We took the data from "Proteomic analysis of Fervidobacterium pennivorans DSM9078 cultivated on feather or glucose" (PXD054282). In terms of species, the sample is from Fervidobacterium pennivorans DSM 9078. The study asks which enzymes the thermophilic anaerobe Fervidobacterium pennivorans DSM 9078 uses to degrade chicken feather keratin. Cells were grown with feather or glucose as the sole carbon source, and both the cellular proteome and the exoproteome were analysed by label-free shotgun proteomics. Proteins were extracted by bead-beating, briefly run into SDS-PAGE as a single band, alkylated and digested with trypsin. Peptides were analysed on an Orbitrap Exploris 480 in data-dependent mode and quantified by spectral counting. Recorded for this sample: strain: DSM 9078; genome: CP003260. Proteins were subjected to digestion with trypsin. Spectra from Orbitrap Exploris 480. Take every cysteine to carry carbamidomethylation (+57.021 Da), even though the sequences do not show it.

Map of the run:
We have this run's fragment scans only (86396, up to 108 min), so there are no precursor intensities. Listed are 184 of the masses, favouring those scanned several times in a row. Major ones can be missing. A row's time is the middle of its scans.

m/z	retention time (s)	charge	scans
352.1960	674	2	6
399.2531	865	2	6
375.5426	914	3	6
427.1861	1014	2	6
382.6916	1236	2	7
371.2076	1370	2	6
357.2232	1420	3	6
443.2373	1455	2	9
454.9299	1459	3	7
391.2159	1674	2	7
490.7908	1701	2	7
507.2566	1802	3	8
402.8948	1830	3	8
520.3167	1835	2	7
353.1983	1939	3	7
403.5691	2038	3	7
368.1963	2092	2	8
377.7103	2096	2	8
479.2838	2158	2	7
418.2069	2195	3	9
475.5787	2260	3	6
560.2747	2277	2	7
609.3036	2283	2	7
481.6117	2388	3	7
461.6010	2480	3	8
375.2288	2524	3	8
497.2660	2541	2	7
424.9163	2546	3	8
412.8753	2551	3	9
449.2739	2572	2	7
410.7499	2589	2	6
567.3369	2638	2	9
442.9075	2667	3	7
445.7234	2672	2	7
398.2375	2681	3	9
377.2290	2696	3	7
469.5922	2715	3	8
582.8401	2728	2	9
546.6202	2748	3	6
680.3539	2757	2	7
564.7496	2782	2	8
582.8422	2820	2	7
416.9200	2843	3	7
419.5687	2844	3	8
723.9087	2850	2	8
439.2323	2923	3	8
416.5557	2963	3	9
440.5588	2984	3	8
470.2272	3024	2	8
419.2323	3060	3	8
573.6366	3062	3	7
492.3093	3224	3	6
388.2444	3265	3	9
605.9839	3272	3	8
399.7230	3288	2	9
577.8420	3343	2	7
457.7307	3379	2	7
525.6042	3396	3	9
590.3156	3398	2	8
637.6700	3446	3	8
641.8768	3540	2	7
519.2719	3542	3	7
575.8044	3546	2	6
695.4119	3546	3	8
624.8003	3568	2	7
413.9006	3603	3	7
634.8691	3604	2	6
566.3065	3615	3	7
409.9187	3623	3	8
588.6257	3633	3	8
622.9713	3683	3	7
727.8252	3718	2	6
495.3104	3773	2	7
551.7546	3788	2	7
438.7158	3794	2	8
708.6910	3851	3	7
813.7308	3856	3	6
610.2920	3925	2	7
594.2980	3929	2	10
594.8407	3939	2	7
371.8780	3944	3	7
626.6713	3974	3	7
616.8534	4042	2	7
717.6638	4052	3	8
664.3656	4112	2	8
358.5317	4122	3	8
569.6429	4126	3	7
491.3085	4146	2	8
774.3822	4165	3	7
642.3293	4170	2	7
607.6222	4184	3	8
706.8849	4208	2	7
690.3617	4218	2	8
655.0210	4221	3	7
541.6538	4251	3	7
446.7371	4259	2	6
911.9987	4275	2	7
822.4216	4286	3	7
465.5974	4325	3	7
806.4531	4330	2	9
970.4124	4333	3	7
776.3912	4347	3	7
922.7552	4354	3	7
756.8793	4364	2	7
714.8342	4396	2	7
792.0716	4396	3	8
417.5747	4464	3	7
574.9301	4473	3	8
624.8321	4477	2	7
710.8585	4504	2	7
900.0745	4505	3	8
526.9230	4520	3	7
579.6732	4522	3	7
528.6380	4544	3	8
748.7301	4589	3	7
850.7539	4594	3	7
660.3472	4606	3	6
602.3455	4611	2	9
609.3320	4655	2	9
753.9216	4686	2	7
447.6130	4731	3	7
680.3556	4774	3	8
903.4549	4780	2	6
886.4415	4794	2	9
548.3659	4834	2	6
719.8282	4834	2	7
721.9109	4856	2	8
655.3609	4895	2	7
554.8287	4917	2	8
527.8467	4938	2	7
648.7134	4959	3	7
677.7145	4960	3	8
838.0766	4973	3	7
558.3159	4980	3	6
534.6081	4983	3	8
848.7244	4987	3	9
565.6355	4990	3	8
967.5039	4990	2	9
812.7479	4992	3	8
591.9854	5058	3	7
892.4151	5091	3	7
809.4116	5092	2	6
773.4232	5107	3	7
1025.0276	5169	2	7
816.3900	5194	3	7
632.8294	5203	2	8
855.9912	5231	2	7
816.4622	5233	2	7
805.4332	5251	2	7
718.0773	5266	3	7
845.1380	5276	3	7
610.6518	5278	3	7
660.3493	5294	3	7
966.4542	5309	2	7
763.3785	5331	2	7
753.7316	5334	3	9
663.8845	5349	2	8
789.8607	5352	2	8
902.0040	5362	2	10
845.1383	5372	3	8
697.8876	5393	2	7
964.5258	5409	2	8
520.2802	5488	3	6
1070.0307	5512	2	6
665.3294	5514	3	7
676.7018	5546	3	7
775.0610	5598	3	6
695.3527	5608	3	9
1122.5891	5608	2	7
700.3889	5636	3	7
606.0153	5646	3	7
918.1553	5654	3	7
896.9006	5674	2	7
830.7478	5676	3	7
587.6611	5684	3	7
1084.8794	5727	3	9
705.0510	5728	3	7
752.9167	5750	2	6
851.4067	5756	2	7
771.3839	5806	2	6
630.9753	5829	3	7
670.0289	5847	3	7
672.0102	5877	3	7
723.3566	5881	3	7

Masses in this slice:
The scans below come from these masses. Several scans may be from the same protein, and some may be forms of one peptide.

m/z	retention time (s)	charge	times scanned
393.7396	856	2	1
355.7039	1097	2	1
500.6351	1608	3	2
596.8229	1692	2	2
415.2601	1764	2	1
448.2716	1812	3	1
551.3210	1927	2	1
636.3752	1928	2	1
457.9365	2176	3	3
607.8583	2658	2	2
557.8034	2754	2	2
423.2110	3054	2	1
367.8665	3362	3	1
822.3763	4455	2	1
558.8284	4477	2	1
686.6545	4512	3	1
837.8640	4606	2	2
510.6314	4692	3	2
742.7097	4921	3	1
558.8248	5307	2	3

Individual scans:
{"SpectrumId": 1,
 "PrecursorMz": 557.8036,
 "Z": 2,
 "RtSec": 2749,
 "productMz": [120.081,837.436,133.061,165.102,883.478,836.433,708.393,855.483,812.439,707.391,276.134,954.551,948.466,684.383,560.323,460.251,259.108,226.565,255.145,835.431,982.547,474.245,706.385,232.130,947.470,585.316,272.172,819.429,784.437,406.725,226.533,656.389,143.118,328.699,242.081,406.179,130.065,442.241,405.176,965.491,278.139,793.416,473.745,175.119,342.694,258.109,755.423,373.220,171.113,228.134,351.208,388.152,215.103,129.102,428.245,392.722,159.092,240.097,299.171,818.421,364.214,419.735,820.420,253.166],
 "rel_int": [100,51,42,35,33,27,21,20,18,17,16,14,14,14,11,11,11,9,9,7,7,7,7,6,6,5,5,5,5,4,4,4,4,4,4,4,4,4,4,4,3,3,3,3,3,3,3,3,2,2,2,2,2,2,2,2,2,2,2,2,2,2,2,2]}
Best candidate: IREWVQAVN
Confidence: 0.98
From: NADPH-dependent FMN reductase (Ferpe_0622, H9UB58)
Peak identities: 133.061 (y1), 232.130 (y2), 585.316 (b4), 684.383 (b5), 342.694 (b5++), 812.439 (b6), 406.725 (b6++), 883.478 (b7), 442.241 (b7++), 982.547 (b8), 215.103 (y2-NH3), 253.166 (b2-NH3), 656.389 (a5), 855.483 (a7), 954.551 (a8), 299.171 (int(VQA)), 159.092 (immonium W)

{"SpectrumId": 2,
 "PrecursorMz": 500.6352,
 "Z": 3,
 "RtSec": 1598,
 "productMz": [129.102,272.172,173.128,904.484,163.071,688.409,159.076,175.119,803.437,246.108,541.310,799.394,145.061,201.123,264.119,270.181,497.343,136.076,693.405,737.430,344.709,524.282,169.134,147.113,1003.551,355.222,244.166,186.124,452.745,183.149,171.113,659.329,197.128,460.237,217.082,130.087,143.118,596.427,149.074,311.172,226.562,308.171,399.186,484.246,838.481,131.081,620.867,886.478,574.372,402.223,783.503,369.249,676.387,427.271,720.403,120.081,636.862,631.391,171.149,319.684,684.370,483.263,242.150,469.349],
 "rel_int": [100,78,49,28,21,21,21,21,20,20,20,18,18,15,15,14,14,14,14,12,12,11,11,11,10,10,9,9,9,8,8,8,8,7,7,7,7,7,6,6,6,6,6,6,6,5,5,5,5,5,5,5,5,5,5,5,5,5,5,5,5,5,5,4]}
Best candidate: KVGIVVTN(deam)GGGTIKR
Confidence: 0.99
From: NADPH-dependent FMN reductase (Ferpe_0622, H9UB58)
Peak identities: 175.119 (y1), 574.372 (y5), 631.391 (y6), 688.409 (y7), 344.709 (y7++), 803.437 (y8), 402.223 (y8++), 904.484 (y9), 452.745 (y9++), 1003.551 (y10), 636.862 (y13++), 497.343 (b5), 886.478 (y9-H2O), 469.349 (a5)

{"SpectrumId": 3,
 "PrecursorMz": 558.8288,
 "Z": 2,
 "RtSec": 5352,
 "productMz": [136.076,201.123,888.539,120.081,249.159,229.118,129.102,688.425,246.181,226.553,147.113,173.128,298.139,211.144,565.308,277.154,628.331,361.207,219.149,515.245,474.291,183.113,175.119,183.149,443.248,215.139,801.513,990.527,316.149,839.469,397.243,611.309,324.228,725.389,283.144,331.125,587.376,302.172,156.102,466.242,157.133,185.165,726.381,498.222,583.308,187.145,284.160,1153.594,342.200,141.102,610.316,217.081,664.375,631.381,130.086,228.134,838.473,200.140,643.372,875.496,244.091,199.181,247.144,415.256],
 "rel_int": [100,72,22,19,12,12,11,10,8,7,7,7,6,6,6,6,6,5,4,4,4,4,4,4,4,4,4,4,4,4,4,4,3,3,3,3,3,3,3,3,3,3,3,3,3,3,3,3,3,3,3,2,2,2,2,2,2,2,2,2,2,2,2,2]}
Best candidate: DISLTLLDVK
Confidence: 0.99
From: Pseudouridine synthase (Ferpe_1038, H9UCA2)
Peak identities: 147.113 (y1), 246.181 (y2), 361.207 (y3), 474.291 (y4), 587.376 (y5), 688.425 (y6), 801.513 (y7), 888.539 (y8), 229.118 (b2), 316.149 (b3), 643.372 (b6), 129.102 (y1-H2O), 130.086 (y1-NH3), 298.139 (b3-H2O), 201.123 (a2), 284.160 (int(SLT-H2O)), 302.172 (int(SLT)), 342.200 (int(LLD)), 415.256 (int(ISLT)), 443.248 (int(TLLD))
Apparently also in the isolation window: YLVFYDMINEIKK [z=3] - 277.154 (b2), 631.381 (y5), 875.496 (y7), 990.527 (y8), 1153.594 (y9)

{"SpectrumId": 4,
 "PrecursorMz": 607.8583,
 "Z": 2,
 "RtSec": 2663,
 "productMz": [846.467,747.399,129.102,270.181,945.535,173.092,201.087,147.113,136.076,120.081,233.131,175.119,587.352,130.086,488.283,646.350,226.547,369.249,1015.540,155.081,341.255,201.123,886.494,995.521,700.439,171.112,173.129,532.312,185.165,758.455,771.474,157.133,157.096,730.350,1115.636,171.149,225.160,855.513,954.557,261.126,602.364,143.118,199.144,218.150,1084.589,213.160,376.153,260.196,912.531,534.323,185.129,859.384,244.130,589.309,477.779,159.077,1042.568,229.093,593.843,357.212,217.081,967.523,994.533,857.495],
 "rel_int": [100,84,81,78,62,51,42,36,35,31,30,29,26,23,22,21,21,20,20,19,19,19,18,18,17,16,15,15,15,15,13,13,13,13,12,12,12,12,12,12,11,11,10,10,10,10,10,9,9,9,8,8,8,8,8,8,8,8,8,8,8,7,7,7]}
Best candidate: VGIVVTNGGGTIK
Confidence: 0.99
From: NADPH-dependent FMN reductase (Ferpe_0622, H9UB58)
Peak identities: 147.113 (y1), 260.196 (y2), 532.312 (y6), 646.350 (y7), 747.399 (y8), 846.467 (y9), 945.535 (y10), 1115.636 (y12), 157.096 (b2), 270.181 (b3), 369.249 (b4), 130.086 (y1-NH3), 129.102 (a2), 341.255 (a4), 143.118 (int(GI-CO)), 159.077 (int(GT)), 171.112 (int(GI)), 171.149 (int(VV-CO)), 173.129 (int(VT-CO)), 185.165 (int(IV-CO)), 199.144 (int(VV)), 201.123 (int(VT)), 213.160 (int(IV)), 229.093 (int(NGG))
Apparently also in the isolation window: AEEDALVNNIK [z=2] - 201.087 (b2), 488.283 (y4), 587.352 (y5), 700.439 (y6), 771.474 (y7), 886.494 (y8), 1015.540 (y9)

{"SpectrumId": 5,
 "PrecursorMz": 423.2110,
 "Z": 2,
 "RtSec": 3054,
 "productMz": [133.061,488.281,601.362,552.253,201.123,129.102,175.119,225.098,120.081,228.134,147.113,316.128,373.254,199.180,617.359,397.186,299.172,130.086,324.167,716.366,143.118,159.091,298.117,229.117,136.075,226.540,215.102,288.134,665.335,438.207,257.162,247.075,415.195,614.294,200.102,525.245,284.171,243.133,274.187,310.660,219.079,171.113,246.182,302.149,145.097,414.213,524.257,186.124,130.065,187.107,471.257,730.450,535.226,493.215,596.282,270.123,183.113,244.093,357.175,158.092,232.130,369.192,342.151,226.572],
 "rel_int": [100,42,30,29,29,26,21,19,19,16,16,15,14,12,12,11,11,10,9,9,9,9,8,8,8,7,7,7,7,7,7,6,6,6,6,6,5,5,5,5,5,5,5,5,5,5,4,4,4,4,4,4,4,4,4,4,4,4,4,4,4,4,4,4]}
Against scan 1, this peptide measures about 269.19 Da lighter. Recurring here: that scan's y1 and y2. Moved by the same mass: that scan's b4 to 316.128 (b2 here), b5 to 415.195 (b3 here), b7 to 614.294 (b5 here).
Best candidate: EWVQAVN
Confidence: 0.95
From: NADPH-dependent FMN reductase (Ferpe_0622, H9UB58)
Peak identities: 133.061 (y1), 232.130 (y2), 716.366 (y6), 316.128 (b2), 415.195 (b3), 614.294 (b5), 215.102 (y2-NH3), 298.117 (b2-H2O), 397.186 (b3-H2O), 525.245 (b4-H2O), 596.282 (b5-H2O), 288.134 (a2), 414.213 (precursor-H2O++), 299.172 (int(VQA)), 159.091 (immonium W)
Apparently also in the isolation window: SHVNNLLDVVR [z=3] - 175.119 (y1), 225.098 (b2), 274.187 (y2), 324.167 (b3), 373.254 (y3), 438.207 (b4), 488.281 (y4), 552.253 (b5), 601.362 (y5), 665.335 (b6)

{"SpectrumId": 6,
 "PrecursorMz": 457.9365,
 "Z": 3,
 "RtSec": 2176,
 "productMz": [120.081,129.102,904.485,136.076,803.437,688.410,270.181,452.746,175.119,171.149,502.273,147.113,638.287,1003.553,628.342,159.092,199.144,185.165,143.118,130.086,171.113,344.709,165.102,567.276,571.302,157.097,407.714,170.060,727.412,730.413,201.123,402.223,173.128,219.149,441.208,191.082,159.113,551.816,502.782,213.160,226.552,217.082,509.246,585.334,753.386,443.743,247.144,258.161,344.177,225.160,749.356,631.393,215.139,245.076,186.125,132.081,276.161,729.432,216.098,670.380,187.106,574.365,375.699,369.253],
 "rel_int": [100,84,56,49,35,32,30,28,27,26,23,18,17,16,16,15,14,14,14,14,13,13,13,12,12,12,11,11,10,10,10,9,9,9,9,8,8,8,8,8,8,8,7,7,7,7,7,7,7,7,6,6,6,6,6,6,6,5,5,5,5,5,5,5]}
Relative to scan 2, this peptide measures about 128.10 Da lighter. The peaks in common include scan 2's y6, y7, y7++, y8, y8++, y9, y9++ and y10. Shifted by that mass: that scan's b5 to 369.253 (b4 here).
Best candidate: VGIVVTN(deam)GGGTIKR
Confidence: 0.99
From: NADPH-dependent FMN reductase (Ferpe_0622, H9UB58)
Peak identities: 175.119 (y1), 574.365 (y5), 631.393 (y6), 688.410 (y7), 344.709 (y7++), 803.437 (y8), 402.223 (y8++), 904.485 (y9), 452.746 (y9++), 1003.553 (y10), 551.816 (y11++), 157.097 (b2), 270.181 (b3), 369.253 (b4), 443.743 (y9-H2O++), 129.102 (a2), 143.118 (int(GI-CO)), 171.113 (int(GI)), 171.149 (int(VV-CO)), 173.128 (int(VT-CO)), 185.165 (int(IV-CO)), 199.144 (int(VV)), 201.123 (int(VT)), 213.160 (int(IV)), 215.139 (int(TI)), 216.098 (int(GGT)), 217.082 (int(TN(deam)))

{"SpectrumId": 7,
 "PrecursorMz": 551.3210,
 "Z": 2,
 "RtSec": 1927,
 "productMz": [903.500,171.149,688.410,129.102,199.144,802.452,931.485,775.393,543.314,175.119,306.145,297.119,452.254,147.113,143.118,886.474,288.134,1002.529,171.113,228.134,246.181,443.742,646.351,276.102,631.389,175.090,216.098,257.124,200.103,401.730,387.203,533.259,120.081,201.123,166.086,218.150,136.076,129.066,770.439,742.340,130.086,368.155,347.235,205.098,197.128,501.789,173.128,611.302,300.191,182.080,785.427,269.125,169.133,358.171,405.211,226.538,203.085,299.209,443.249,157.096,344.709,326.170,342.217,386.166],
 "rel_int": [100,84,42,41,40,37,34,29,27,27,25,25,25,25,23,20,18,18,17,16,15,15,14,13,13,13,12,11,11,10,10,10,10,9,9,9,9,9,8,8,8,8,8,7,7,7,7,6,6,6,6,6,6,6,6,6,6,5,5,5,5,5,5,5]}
Relative to scan 6, this peptide measures about 270.16 Da lighter. The peaks in common include scan 6's y1, y6, y7 and y7++.
Best candidate: VVTNGGGTIKR
Confidence: 0.99
From: NADPH-dependent FMN reductase (Ferpe_0622, H9UB58)
Peak identities: 175.119 (y1), 631.389 (y6), 688.410 (y7), 344.709 (y7++), 802.452 (y8), 401.730 (y8++), 903.500 (y9), 452.254 (y9++), 501.789 (y10++), 199.144 (b2), 300.191 (b3), 785.427 (y8-NH3), 886.474 (y9-NH3), 443.249 (y9-H2O++), 443.742 (y9-NH3++), 171.149 (a2), 173.128 (int(VT-CO)), 201.123 (int(VT)), 216.098 (int(TN))

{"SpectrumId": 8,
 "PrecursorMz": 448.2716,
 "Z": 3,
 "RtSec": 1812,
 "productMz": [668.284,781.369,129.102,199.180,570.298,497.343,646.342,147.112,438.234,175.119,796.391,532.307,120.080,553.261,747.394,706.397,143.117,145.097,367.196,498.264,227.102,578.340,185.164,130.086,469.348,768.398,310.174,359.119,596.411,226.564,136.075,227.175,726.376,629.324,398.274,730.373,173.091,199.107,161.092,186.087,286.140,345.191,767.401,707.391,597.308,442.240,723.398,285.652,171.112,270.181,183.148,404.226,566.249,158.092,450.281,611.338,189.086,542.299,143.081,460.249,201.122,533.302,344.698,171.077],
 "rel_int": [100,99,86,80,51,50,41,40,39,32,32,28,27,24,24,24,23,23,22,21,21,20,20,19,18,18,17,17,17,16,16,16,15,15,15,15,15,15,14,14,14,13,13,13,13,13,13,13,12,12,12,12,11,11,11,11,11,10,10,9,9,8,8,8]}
Compared with scan 4, the neutral mass is about 128.09 Da heavier. Recurring here: that scan's y1, y6 and y8. Moved by the same mass: that scan's b3 to 398.274 (b4 here), b4 to 497.343 (b5 here).
Best candidate: KVGIVVTNGGGTIK
Confidence: 0.90
From: NADPH-dependent FMN reductase (Ferpe_0622, H9UB58)
Peak identities: 147.112 (y1), 532.307 (y6), 747.394 (y8), 398.274 (b4), 497.343 (b5), 596.411 (b6), 129.102 (y1-H2O), 130.086 (y1-NH3), 201.122 (y4-NH3++), 629.324 (y7-NH3), 730.373 (y8-NH3), 533.302 (b12-H2O++), 469.348 (a5)

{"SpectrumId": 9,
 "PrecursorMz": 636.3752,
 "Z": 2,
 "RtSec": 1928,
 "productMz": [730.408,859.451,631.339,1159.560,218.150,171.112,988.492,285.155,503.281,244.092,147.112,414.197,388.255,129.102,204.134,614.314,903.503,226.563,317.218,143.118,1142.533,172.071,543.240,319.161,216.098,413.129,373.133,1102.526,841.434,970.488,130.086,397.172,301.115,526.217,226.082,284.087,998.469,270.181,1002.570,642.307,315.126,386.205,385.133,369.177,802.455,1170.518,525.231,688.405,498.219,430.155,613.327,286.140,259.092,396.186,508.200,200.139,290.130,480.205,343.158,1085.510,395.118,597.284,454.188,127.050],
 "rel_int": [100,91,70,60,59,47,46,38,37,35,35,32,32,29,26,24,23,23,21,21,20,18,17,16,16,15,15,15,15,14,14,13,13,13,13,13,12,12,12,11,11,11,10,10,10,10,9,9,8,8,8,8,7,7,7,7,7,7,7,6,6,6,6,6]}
Compared with scan 7, the neutral mass is about 170.11 Da heavier. The peaks in common include that scan's y7, y8 and y9.
Best candidate: GIVVTNGGGTIKR
Confidence: 0.65
Runners-up: ELPRM(ox)KIAVAK - 0.10; something else - 0.25
Another sequence also explains some of the peaks.
From: NADPH-dependent FMN reductase (Ferpe_0622, H9UB58), if the peptide is right
Peak identities, assuming the first: 688.405 (y7), 802.455 (y8), 903.503 (y9), 1002.570 (y10), 171.112 (b2), 270.181 (b3), 143.118 (a2)

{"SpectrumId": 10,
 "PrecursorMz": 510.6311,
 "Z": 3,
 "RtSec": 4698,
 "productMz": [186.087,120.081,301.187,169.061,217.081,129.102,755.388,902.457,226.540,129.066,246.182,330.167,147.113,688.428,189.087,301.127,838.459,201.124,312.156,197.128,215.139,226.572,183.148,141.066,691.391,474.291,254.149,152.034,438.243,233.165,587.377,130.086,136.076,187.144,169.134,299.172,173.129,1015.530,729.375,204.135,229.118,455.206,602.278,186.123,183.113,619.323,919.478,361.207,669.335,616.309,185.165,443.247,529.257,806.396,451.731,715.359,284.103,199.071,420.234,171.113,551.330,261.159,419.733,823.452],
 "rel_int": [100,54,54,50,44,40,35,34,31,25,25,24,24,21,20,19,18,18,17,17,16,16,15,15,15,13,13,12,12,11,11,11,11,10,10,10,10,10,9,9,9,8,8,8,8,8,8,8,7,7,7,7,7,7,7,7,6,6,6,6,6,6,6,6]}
Relative to scan 3, the neutral mass is about 413.23 Da heavier. Recurring here: scan 3's y1, y2, y3, y4, y5 and y6. Moved by the same mass: scan 3's b3 to 729.375 (b7 here).
Best candidate: LDGKDISLTLLDVK
Confidence: 0.90
From: Pseudouridine synthase (Ferpe_1038, H9UCA2)
Peak identities: 147.113 (y1), 246.182 (y2), 361.207 (y3), 474.291 (y4), 587.377 (y5), 688.428 (y6), 229.118 (b2), 529.257 (b5), 729.375 (b7), 129.102 (y1-H2O), 130.086 (y1-NH3), 201.124 (a2)
Apparently also in the isolation window: GQISELFGM(ox)IHPGK [z=3] - 186.087 (b2), 204.135 (y2), 299.172 (b3), 301.187 (y3), 438.243 (y4), 551.330 (y5), 755.388 (y7), 902.457 (y8)

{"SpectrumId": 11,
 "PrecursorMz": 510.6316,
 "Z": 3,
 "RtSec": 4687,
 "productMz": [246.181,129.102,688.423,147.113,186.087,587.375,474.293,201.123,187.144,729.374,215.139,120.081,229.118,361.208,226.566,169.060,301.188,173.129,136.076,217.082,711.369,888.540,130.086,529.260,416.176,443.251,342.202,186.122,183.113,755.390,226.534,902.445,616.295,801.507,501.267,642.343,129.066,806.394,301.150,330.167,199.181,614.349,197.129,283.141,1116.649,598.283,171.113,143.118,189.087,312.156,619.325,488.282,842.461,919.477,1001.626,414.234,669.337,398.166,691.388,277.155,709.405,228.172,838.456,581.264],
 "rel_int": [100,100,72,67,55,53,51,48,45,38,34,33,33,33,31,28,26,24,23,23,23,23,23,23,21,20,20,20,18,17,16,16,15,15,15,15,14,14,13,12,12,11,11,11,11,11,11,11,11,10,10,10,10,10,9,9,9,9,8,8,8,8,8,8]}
Same precursor as scan 10 and at about the same time. Recurring here: scan 10's b5, b7, y1, y2, y3, y4, y5 and y6.
Best candidate: LDGKDISLTLLDVK
Confidence: 0.99
From: Pseudouridine synthase (Ferpe_1038, H9UCA2)
Peak identities: 147.113 (y1), 246.181 (y2), 361.208 (y3), 474.293 (y4), 587.375 (y5), 688.423 (y6), 801.507 (y7), 888.540 (y8), 1001.626 (y9), 1116.649 (y10), 229.118 (b2), 414.234 (b4), 529.260 (b5), 642.343 (b6), 729.374 (b7), 842.461 (b8), 129.102 (y1-H2O), 130.086 (y1-NH3), 228.172 (y2-H2O), 711.369 (b7-H2O), 201.123 (a2), 501.267 (a5), 614.349 (a6), 186.122 (int(GK)), 187.144 (int(LT-CO)), 197.129 (int(LT-H2O)), 215.139 (int(LT)), 301.150 (int(DGK)), 342.202 (int(LLD)), 416.176 (int(DGKD)), 443.251 (int(TLLD))

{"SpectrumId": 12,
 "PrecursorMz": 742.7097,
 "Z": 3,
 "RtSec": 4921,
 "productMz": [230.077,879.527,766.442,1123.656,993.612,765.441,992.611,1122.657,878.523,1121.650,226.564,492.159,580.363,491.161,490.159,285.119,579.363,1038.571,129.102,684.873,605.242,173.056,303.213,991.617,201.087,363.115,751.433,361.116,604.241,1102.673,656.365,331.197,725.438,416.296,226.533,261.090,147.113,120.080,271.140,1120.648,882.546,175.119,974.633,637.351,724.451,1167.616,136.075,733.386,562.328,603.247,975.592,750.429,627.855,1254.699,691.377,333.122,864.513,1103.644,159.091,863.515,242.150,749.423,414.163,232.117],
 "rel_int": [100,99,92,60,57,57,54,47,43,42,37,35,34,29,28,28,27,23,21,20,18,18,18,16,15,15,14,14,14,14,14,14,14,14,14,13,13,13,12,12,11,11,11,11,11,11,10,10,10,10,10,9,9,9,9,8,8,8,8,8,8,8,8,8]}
Best candidate: EALQNNEFLEPLHFVNPSK
Confidence: 0.90
From: NADPH-dependent FMN reductase (Ferpe_0622, H9UB58)
Peak identities: 147.113 (y1), 331.197 (y3), 691.377 (y6), 1038.571 (y9), 1167.616 (y10), 201.087 (b2), 129.102 (y1-H2O), 120.080 (immonium F)

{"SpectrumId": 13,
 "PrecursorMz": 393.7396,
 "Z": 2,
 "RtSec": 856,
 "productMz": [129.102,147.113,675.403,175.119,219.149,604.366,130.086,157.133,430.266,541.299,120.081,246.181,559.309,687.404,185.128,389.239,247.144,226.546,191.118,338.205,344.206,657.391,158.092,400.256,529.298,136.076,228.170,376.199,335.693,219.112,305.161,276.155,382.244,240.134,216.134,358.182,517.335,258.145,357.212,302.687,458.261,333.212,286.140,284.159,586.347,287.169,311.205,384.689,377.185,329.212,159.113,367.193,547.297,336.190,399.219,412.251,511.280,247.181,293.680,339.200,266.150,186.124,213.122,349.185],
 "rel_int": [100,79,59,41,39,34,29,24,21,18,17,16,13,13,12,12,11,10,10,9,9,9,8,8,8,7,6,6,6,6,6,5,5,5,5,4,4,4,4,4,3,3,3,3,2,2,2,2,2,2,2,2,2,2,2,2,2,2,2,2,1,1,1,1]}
Best candidate: VKEPSVK
Confidence: 0.99
From: Pseudouridine synthase (Ferpe_1038, H9UCA2)
Peak identities: 147.113 (y1), 246.181 (y2), 333.212 (y3), 430.266 (y4), 559.309 (y5), 687.404 (y6), 344.206 (y6++), 228.170 (b2), 357.212 (b3), 541.299 (b5), 129.102 (y1-H2O), 130.086 (y1-NH3), 412.251 (y4-H2O), 335.693 (y6-NH3++), 339.200 (b3-H2O), 266.150 (int(PSV-H2O)), 284.159 (int(PSV))

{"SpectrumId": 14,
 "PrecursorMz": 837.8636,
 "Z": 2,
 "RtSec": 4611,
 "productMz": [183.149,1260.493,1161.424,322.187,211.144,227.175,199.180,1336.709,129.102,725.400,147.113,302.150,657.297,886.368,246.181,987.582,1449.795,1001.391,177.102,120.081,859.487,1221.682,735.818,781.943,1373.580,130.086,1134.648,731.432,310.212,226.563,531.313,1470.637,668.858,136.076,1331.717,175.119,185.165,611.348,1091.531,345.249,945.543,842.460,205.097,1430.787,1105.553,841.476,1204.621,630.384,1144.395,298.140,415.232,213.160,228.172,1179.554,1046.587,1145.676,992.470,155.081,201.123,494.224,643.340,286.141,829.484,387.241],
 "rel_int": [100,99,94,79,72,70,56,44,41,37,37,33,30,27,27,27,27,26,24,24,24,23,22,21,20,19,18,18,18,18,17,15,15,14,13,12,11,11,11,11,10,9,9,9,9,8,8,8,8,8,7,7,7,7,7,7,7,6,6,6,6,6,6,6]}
Best candidate: GFPIVCDNDYGDFR
Confidence: 0.99
From: Pseudouridine synthase (Ferpe_1038, H9UCA2)
Peak identities: 175.119 (y1), 322.187 (y2), 657.297 (y5), 886.368 (y7), 1001.391 (y8), 1161.424 (y9), 1260.493 (y10), 1373.580 (y11), 1470.637 (y12), 735.818 (y12++), 205.097 (b2), 302.150 (b3), 415.232 (b4), 1144.395 (y9-NH3), 177.102 (a2), 387.241 (a4), 310.212 (int(PIV)), 120.081 (immonium F), 136.076 (immonium Y)
Apparently also in the isolation window: ILIDSFKQTVGEVVK [z=2] - 147.113 (y1), 227.175 (b2), 246.181 (y2), 345.249 (y3), 531.313 (y5), 630.384 (y6), 731.432 (y7), 859.487 (y8), 945.543 (b8), 987.582 (y9), 1046.587 (b9), 1134.648 (y10), 1221.682 (y11), 1331.717 (b12), 1336.709 (y12), 1430.787 (b13), 1449.795 (y13)

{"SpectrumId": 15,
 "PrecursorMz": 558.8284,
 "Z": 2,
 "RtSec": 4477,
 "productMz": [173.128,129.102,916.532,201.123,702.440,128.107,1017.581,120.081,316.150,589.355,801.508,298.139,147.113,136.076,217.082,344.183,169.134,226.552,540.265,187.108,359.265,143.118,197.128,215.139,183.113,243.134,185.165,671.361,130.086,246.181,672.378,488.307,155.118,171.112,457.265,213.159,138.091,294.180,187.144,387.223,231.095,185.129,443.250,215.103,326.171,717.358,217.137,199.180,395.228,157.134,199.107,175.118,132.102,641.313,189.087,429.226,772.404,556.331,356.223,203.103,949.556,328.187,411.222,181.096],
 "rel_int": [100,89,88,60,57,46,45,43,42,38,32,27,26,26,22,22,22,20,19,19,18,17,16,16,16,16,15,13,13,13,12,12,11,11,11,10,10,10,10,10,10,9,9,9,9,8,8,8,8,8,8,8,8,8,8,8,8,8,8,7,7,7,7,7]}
Same precursor as scan 3, but 15 min earlier. The peaks in common include scan 3's b3, y1, y2 and y7.
Best candidate: DISLTLLDVK
Confidence: 0.90
From: Pseudouridine synthase (Ferpe_1038, H9UCA2)
Peak identities: 147.113 (y1), 246.181 (y2), 801.508 (y7), 316.150 (b3), 129.102 (y1-H2O), 130.086 (y1-NH3), 344.183 (y3-NH3), 457.265 (y4-NH3), 298.139 (b3-H2O), 411.222 (b4-H2O), 201.123 (a2), 328.187 (int(LDV)), 443.250 (int(TLLD))

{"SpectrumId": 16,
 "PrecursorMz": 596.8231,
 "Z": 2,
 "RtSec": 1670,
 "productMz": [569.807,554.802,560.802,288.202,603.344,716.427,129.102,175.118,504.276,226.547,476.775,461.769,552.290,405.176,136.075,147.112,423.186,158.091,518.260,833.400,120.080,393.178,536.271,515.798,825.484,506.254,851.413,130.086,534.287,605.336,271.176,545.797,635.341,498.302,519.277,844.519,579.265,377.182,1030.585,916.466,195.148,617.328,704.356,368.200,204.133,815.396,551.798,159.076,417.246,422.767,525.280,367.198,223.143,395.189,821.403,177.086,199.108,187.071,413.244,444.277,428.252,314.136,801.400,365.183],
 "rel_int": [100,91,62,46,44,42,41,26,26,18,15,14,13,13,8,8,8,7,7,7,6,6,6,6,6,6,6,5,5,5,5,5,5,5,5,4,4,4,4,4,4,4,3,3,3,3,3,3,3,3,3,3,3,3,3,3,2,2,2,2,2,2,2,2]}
Best candidate: unknown

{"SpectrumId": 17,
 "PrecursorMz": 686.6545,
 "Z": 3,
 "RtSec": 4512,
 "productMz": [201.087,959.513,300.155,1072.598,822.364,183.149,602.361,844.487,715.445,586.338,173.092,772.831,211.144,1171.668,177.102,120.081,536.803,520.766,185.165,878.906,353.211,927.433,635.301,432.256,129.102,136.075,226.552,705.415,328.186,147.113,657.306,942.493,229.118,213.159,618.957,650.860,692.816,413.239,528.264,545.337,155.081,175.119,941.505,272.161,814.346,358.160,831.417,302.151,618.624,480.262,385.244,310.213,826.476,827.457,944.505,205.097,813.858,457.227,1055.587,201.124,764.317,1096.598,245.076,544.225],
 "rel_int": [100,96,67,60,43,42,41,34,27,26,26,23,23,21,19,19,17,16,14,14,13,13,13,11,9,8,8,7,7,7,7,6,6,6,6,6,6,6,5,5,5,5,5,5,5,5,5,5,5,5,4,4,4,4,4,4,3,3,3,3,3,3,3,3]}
Compared with scan 14, this peptide measures about 383.23 Da heavier. Shared peaks include scan 14's b2, b3 and y1. Shifted by that mass, divided by the ion's charge: scan 14's y2 to 705.415 (y5 here), y12++ to 927.433 (y15++ here).
Best candidate: GFPIVCDNDYGDFRLNR
Confidence: 0.99
From: Pseudouridine synthase (Ferpe_1038, H9UCA2)
Peak identities: 175.119 (y1), 705.415 (y5), 353.211 (y5++), 520.766 (y8++), 635.301 (y10++), 692.816 (y11++), 772.831 (y12++), 822.364 (y13++), 878.906 (y14++), 927.433 (y15++), 618.624 (y15+++), 205.097 (b2), 302.151 (b3), 764.317 (y12-NH3++), 813.858 (y13-NH3++), 177.102 (a2), 310.213 (int(PIV)), 120.081 (immonium F), 136.075 (immonium Y), 618.957 (y15+++ M+1)

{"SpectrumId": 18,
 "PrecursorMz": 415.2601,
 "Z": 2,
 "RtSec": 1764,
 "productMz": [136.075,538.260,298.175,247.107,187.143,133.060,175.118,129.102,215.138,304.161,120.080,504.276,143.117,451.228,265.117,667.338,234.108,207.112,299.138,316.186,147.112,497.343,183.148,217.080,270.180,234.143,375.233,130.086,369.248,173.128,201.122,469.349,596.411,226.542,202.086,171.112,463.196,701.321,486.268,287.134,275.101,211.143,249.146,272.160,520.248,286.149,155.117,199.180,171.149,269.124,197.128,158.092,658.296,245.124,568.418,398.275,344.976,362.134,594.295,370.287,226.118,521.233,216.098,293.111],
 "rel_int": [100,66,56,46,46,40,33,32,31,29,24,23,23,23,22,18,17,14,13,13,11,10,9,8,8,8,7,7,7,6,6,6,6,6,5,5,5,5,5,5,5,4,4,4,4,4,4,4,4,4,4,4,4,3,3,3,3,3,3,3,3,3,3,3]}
Compared with scan 8, this peptide measures about 513.29 Da lighter. The peaks in common include that scan's b4, b5 and b6. Shifted by that mass: scan 8's y8 to 234.108 (y2 here).
Best candidate: KVGIVVTN
Confidence: 0.75
Runners-up: something else - 0.25
From: NADPH-dependent FMN reductase (Ferpe_0622, H9UB58), if the peptide is right
Peak identities: 133.060 (y1), 234.108 (y2), 398.275 (b4), 497.343 (b5), 596.411 (b6), 216.098 (y2-H2O), 217.080 (y2-NH3), 211.143 (b2-NH3), 469.349 (a5), 568.418 (a6)

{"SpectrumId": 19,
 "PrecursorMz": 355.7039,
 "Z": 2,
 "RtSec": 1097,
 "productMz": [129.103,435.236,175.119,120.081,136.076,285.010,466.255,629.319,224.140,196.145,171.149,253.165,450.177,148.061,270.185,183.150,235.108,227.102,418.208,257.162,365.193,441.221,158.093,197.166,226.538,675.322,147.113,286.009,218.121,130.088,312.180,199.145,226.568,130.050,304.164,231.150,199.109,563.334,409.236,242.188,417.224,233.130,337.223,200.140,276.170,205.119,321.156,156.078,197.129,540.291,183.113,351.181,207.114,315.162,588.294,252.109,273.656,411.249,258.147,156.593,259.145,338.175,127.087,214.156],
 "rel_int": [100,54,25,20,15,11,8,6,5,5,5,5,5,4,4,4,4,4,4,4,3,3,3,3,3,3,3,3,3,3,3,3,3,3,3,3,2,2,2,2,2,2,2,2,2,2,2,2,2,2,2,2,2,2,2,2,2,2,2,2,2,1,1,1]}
Best candidate: not identified

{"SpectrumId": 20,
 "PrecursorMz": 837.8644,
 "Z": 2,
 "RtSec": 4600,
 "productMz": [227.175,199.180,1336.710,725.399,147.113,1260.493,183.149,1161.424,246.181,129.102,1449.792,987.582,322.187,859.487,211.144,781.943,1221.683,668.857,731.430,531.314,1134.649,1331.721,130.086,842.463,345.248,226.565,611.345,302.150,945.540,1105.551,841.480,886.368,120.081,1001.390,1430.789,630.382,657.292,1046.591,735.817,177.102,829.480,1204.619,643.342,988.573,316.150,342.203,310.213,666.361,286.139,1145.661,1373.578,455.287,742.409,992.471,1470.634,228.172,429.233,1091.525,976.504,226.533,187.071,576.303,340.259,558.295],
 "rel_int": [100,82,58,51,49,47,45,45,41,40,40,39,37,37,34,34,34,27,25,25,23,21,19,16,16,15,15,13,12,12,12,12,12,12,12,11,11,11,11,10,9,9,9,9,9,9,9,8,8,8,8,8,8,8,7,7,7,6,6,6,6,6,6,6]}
Same precursor as scan 14 and at about the same time. The peaks in common include scan 14's y5, y7, y8, y9, y10, y11, y12 and y12++.
Best candidate: GFPIVCDNDYGDFR
Confidence: 0.99
From: Pseudouridine synthase (Ferpe_1038, H9UCA2)
Peak identities: 322.187 (y2), 657.292 (y5), 886.368 (y7), 1001.390 (y8), 1161.424 (y9), 1260.493 (y10), 1373.578 (y11), 1470.634 (y12), 735.817 (y12++), 302.150 (b3), 177.102 (a2), 120.081 (immonium F)
Apparently also in the isolation window: ILIDSFKQTVGEVVK [z=2] - 147.113 (y1), 227.175 (b2), 246.181 (y2), 340.259 (b3), 345.248 (y3), 455.287 (b4), 531.314 (y5), 630.382 (y6), 731.430 (y7), 859.487 (y8), 945.540 (b8), 987.582 (y9), 1046.591 (b9), 1134.649 (y10), 1145.661 (b10), 1221.683 (y11), 1331.721 (b12), 1336.710 (y12), 1430.789 (b13), 1449.792 (y13)

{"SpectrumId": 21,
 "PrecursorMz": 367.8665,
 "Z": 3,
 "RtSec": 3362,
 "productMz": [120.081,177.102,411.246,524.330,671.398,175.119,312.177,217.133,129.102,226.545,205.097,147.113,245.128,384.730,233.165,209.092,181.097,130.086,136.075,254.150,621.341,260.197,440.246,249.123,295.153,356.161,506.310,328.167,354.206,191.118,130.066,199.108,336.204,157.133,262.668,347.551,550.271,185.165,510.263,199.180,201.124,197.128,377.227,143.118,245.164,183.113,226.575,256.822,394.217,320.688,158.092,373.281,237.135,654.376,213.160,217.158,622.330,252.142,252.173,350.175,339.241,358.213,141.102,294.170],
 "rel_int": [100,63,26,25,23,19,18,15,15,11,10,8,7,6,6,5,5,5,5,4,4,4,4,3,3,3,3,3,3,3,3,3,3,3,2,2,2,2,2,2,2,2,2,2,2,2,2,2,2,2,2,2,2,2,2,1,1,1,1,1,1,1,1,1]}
Best candidate: GFEPFLVHR
Confidence: 0.99
From: Pseudouridine synthase (Ferpe_1038, H9UCA2)
Peak identities: 175.119 (y1), 312.177 (y2), 411.246 (y3), 524.330 (y4), 262.668 (y4++), 671.398 (y5), 336.204 (y5++), 384.730 (y6++), 256.822 (y6+++), 205.097 (b2), 158.092 (y1-NH3), 295.153 (y2-NH3), 394.217 (y3-NH3), 654.376 (y5-NH3), 440.246 (y7-H2O++), 177.102 (a2), 185.165 (int(LV-CO)), 213.160 (int(LV)), 217.133 (int(PF-CO)), 237.135 (int(VH)), 245.128 (int(PF)), 358.213 (int(PFL)), 120.081 (immonium F)

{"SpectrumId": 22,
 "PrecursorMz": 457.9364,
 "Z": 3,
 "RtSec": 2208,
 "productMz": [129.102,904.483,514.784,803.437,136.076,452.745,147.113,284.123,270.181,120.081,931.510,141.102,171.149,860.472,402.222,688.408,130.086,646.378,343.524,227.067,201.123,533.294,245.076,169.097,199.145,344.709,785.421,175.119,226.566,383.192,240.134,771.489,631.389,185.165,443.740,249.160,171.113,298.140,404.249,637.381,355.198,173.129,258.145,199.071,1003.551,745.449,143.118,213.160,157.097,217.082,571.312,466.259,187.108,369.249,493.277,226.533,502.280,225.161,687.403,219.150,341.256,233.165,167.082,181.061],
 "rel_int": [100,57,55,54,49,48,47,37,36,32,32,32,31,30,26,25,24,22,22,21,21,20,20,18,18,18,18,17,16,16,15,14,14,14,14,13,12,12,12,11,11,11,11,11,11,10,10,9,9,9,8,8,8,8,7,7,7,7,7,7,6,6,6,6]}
The same precursor as scan 6. Recurring here: that scan's y6, y7, y7++, y8, y8++, y9, y9++ and y10.
Best candidate: VGIVVTN(deam)GGGTIKR
Confidence: 0.99
From: NADPH-dependent FMN reductase (Ferpe_0622, H9UB58)
Peak identities: 175.119 (y1), 631.389 (y6), 688.408 (y7), 344.709 (y7++), 803.437 (y8), 402.222 (y8++), 904.483 (y9), 452.745 (y9++), 1003.551 (y10), 502.280 (y10++), 157.097 (b2), 270.181 (b3), 369.249 (b4), 785.421 (y8-H2O), 443.740 (y9-H2O++), 493.277 (y10-H2O++), 129.102 (a2), 341.256 (a4)

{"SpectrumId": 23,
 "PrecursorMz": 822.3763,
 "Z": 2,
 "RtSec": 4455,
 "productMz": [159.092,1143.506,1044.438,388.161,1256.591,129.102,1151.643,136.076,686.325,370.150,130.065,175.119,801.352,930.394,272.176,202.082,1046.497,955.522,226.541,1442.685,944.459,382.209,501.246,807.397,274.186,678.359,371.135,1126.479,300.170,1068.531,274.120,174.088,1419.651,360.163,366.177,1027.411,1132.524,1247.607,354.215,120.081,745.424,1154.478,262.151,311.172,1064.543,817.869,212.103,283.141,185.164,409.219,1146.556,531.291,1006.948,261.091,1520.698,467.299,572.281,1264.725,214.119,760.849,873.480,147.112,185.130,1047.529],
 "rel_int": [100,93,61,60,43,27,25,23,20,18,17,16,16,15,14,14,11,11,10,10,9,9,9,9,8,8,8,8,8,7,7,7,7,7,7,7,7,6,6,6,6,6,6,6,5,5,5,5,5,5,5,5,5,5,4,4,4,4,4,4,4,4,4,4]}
Best candidate: NSWIVNEDNYFSR
Confidence: 0.99
From: Pseudouridine synthase (Ferpe_1038, H9UCA2)
Peak identities: 175.119 (y1), 262.151 (y2), 409.219 (y3), 572.281 (y4), 686.325 (y5), 801.352 (y6), 930.394 (y7), 1044.438 (y8), 1143.506 (y9), 1256.591 (y10), 202.082 (b2), 388.161 (b3), 501.246 (b4), 1027.411 (y8-NH3), 1126.479 (y9-NH3), 370.150 (b3-H2O), 371.135 (b3-NH3), 174.088 (a2), 360.163 (a3), 214.119 (int(VN)), 272.176 (int(WI-CO)), 274.120 (int(SW)), 300.170 (int(WI)), 120.081 (immonium F), 136.076 (immonium Y), 159.092 (immonium W)

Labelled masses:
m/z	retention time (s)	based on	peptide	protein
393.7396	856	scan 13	VKEPSVK	Pseudouridine synthase (H9UCA2)
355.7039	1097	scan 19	unknown	-
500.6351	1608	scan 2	KVGIVVTN(deam)GGGTIKR	NADPH-dependent FMN reductase (H9UB58)
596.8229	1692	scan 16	unknown	-
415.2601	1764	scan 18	KVGIVVTN (uncertain)	NADPH-dependent FMN reductase (H9UB58), if the peptide is right
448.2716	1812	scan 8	KVGIVVTNGGGTIK	NADPH-dependent FMN reductase (H9UB58)
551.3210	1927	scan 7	VVTNGGGTIKR	NADPH-dependent FMN reductase (H9UB58)
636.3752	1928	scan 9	GIVVTNGGGTIKR (uncertain)	NADPH-dependent FMN reductase (H9UB58), if the peptide is right
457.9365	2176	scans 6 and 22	VGIVVTN(deam)GGGTIKR	NADPH-dependent FMN reductase (H9UB58)
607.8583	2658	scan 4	VGIVVTNGGGTIK	NADPH-dependent FMN reductase (H9UB58)
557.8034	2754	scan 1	IREWVQAVN	NADPH-dependent FMN reductase (H9UB58)
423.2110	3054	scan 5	EWVQAVN	NADPH-dependent FMN reductase (H9UB58)
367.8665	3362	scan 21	GFEPFLVHR	Pseudouridine synthase (H9UCA2)
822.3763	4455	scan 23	NSWIVNEDNYFSR	Pseudouridine synthase (H9UCA2)
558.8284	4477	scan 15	DISLTLLDVK	Pseudouridine synthase (H9UCA2)
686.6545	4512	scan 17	GFPIVCDNDYGDFRLNR	Pseudouridine synthase (H9UCA2)
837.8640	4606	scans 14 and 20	GFPIVCDNDYGDFR	Pseudouridine synthase (H9UCA2)
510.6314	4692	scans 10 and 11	LDGKDISLTLLDVK	Pseudouridine synthase (H9UCA2)
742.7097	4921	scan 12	EALQNNEFLEPLHFVNPSK	NADPH-dependent FMN reductase (H9UB58)
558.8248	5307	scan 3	DISLTLLDVK	Pseudouridine synthase (H9UCA2)

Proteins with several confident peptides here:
- Scans 1, 2, 4, 5, 6, 7, 8, 12 and 22: 8 peptides of NADPH-dependent FMN reductase (Ferpe_0622, H9UB58). These scans cover residues 106-120, 127-145 and 155-163 of its 163 residues. Scans 9 and 18 may belong here too.
- Scans 3, 10, 11, 13, 14, 15, 17, 20, 21 and 23: 7 peptides of Pseudouridine synthase (Ferpe_1038, H9UCA2). These scans cover residues 17-29, 62-68, 142-150, 220-233 and 250-266 of its 315 residues.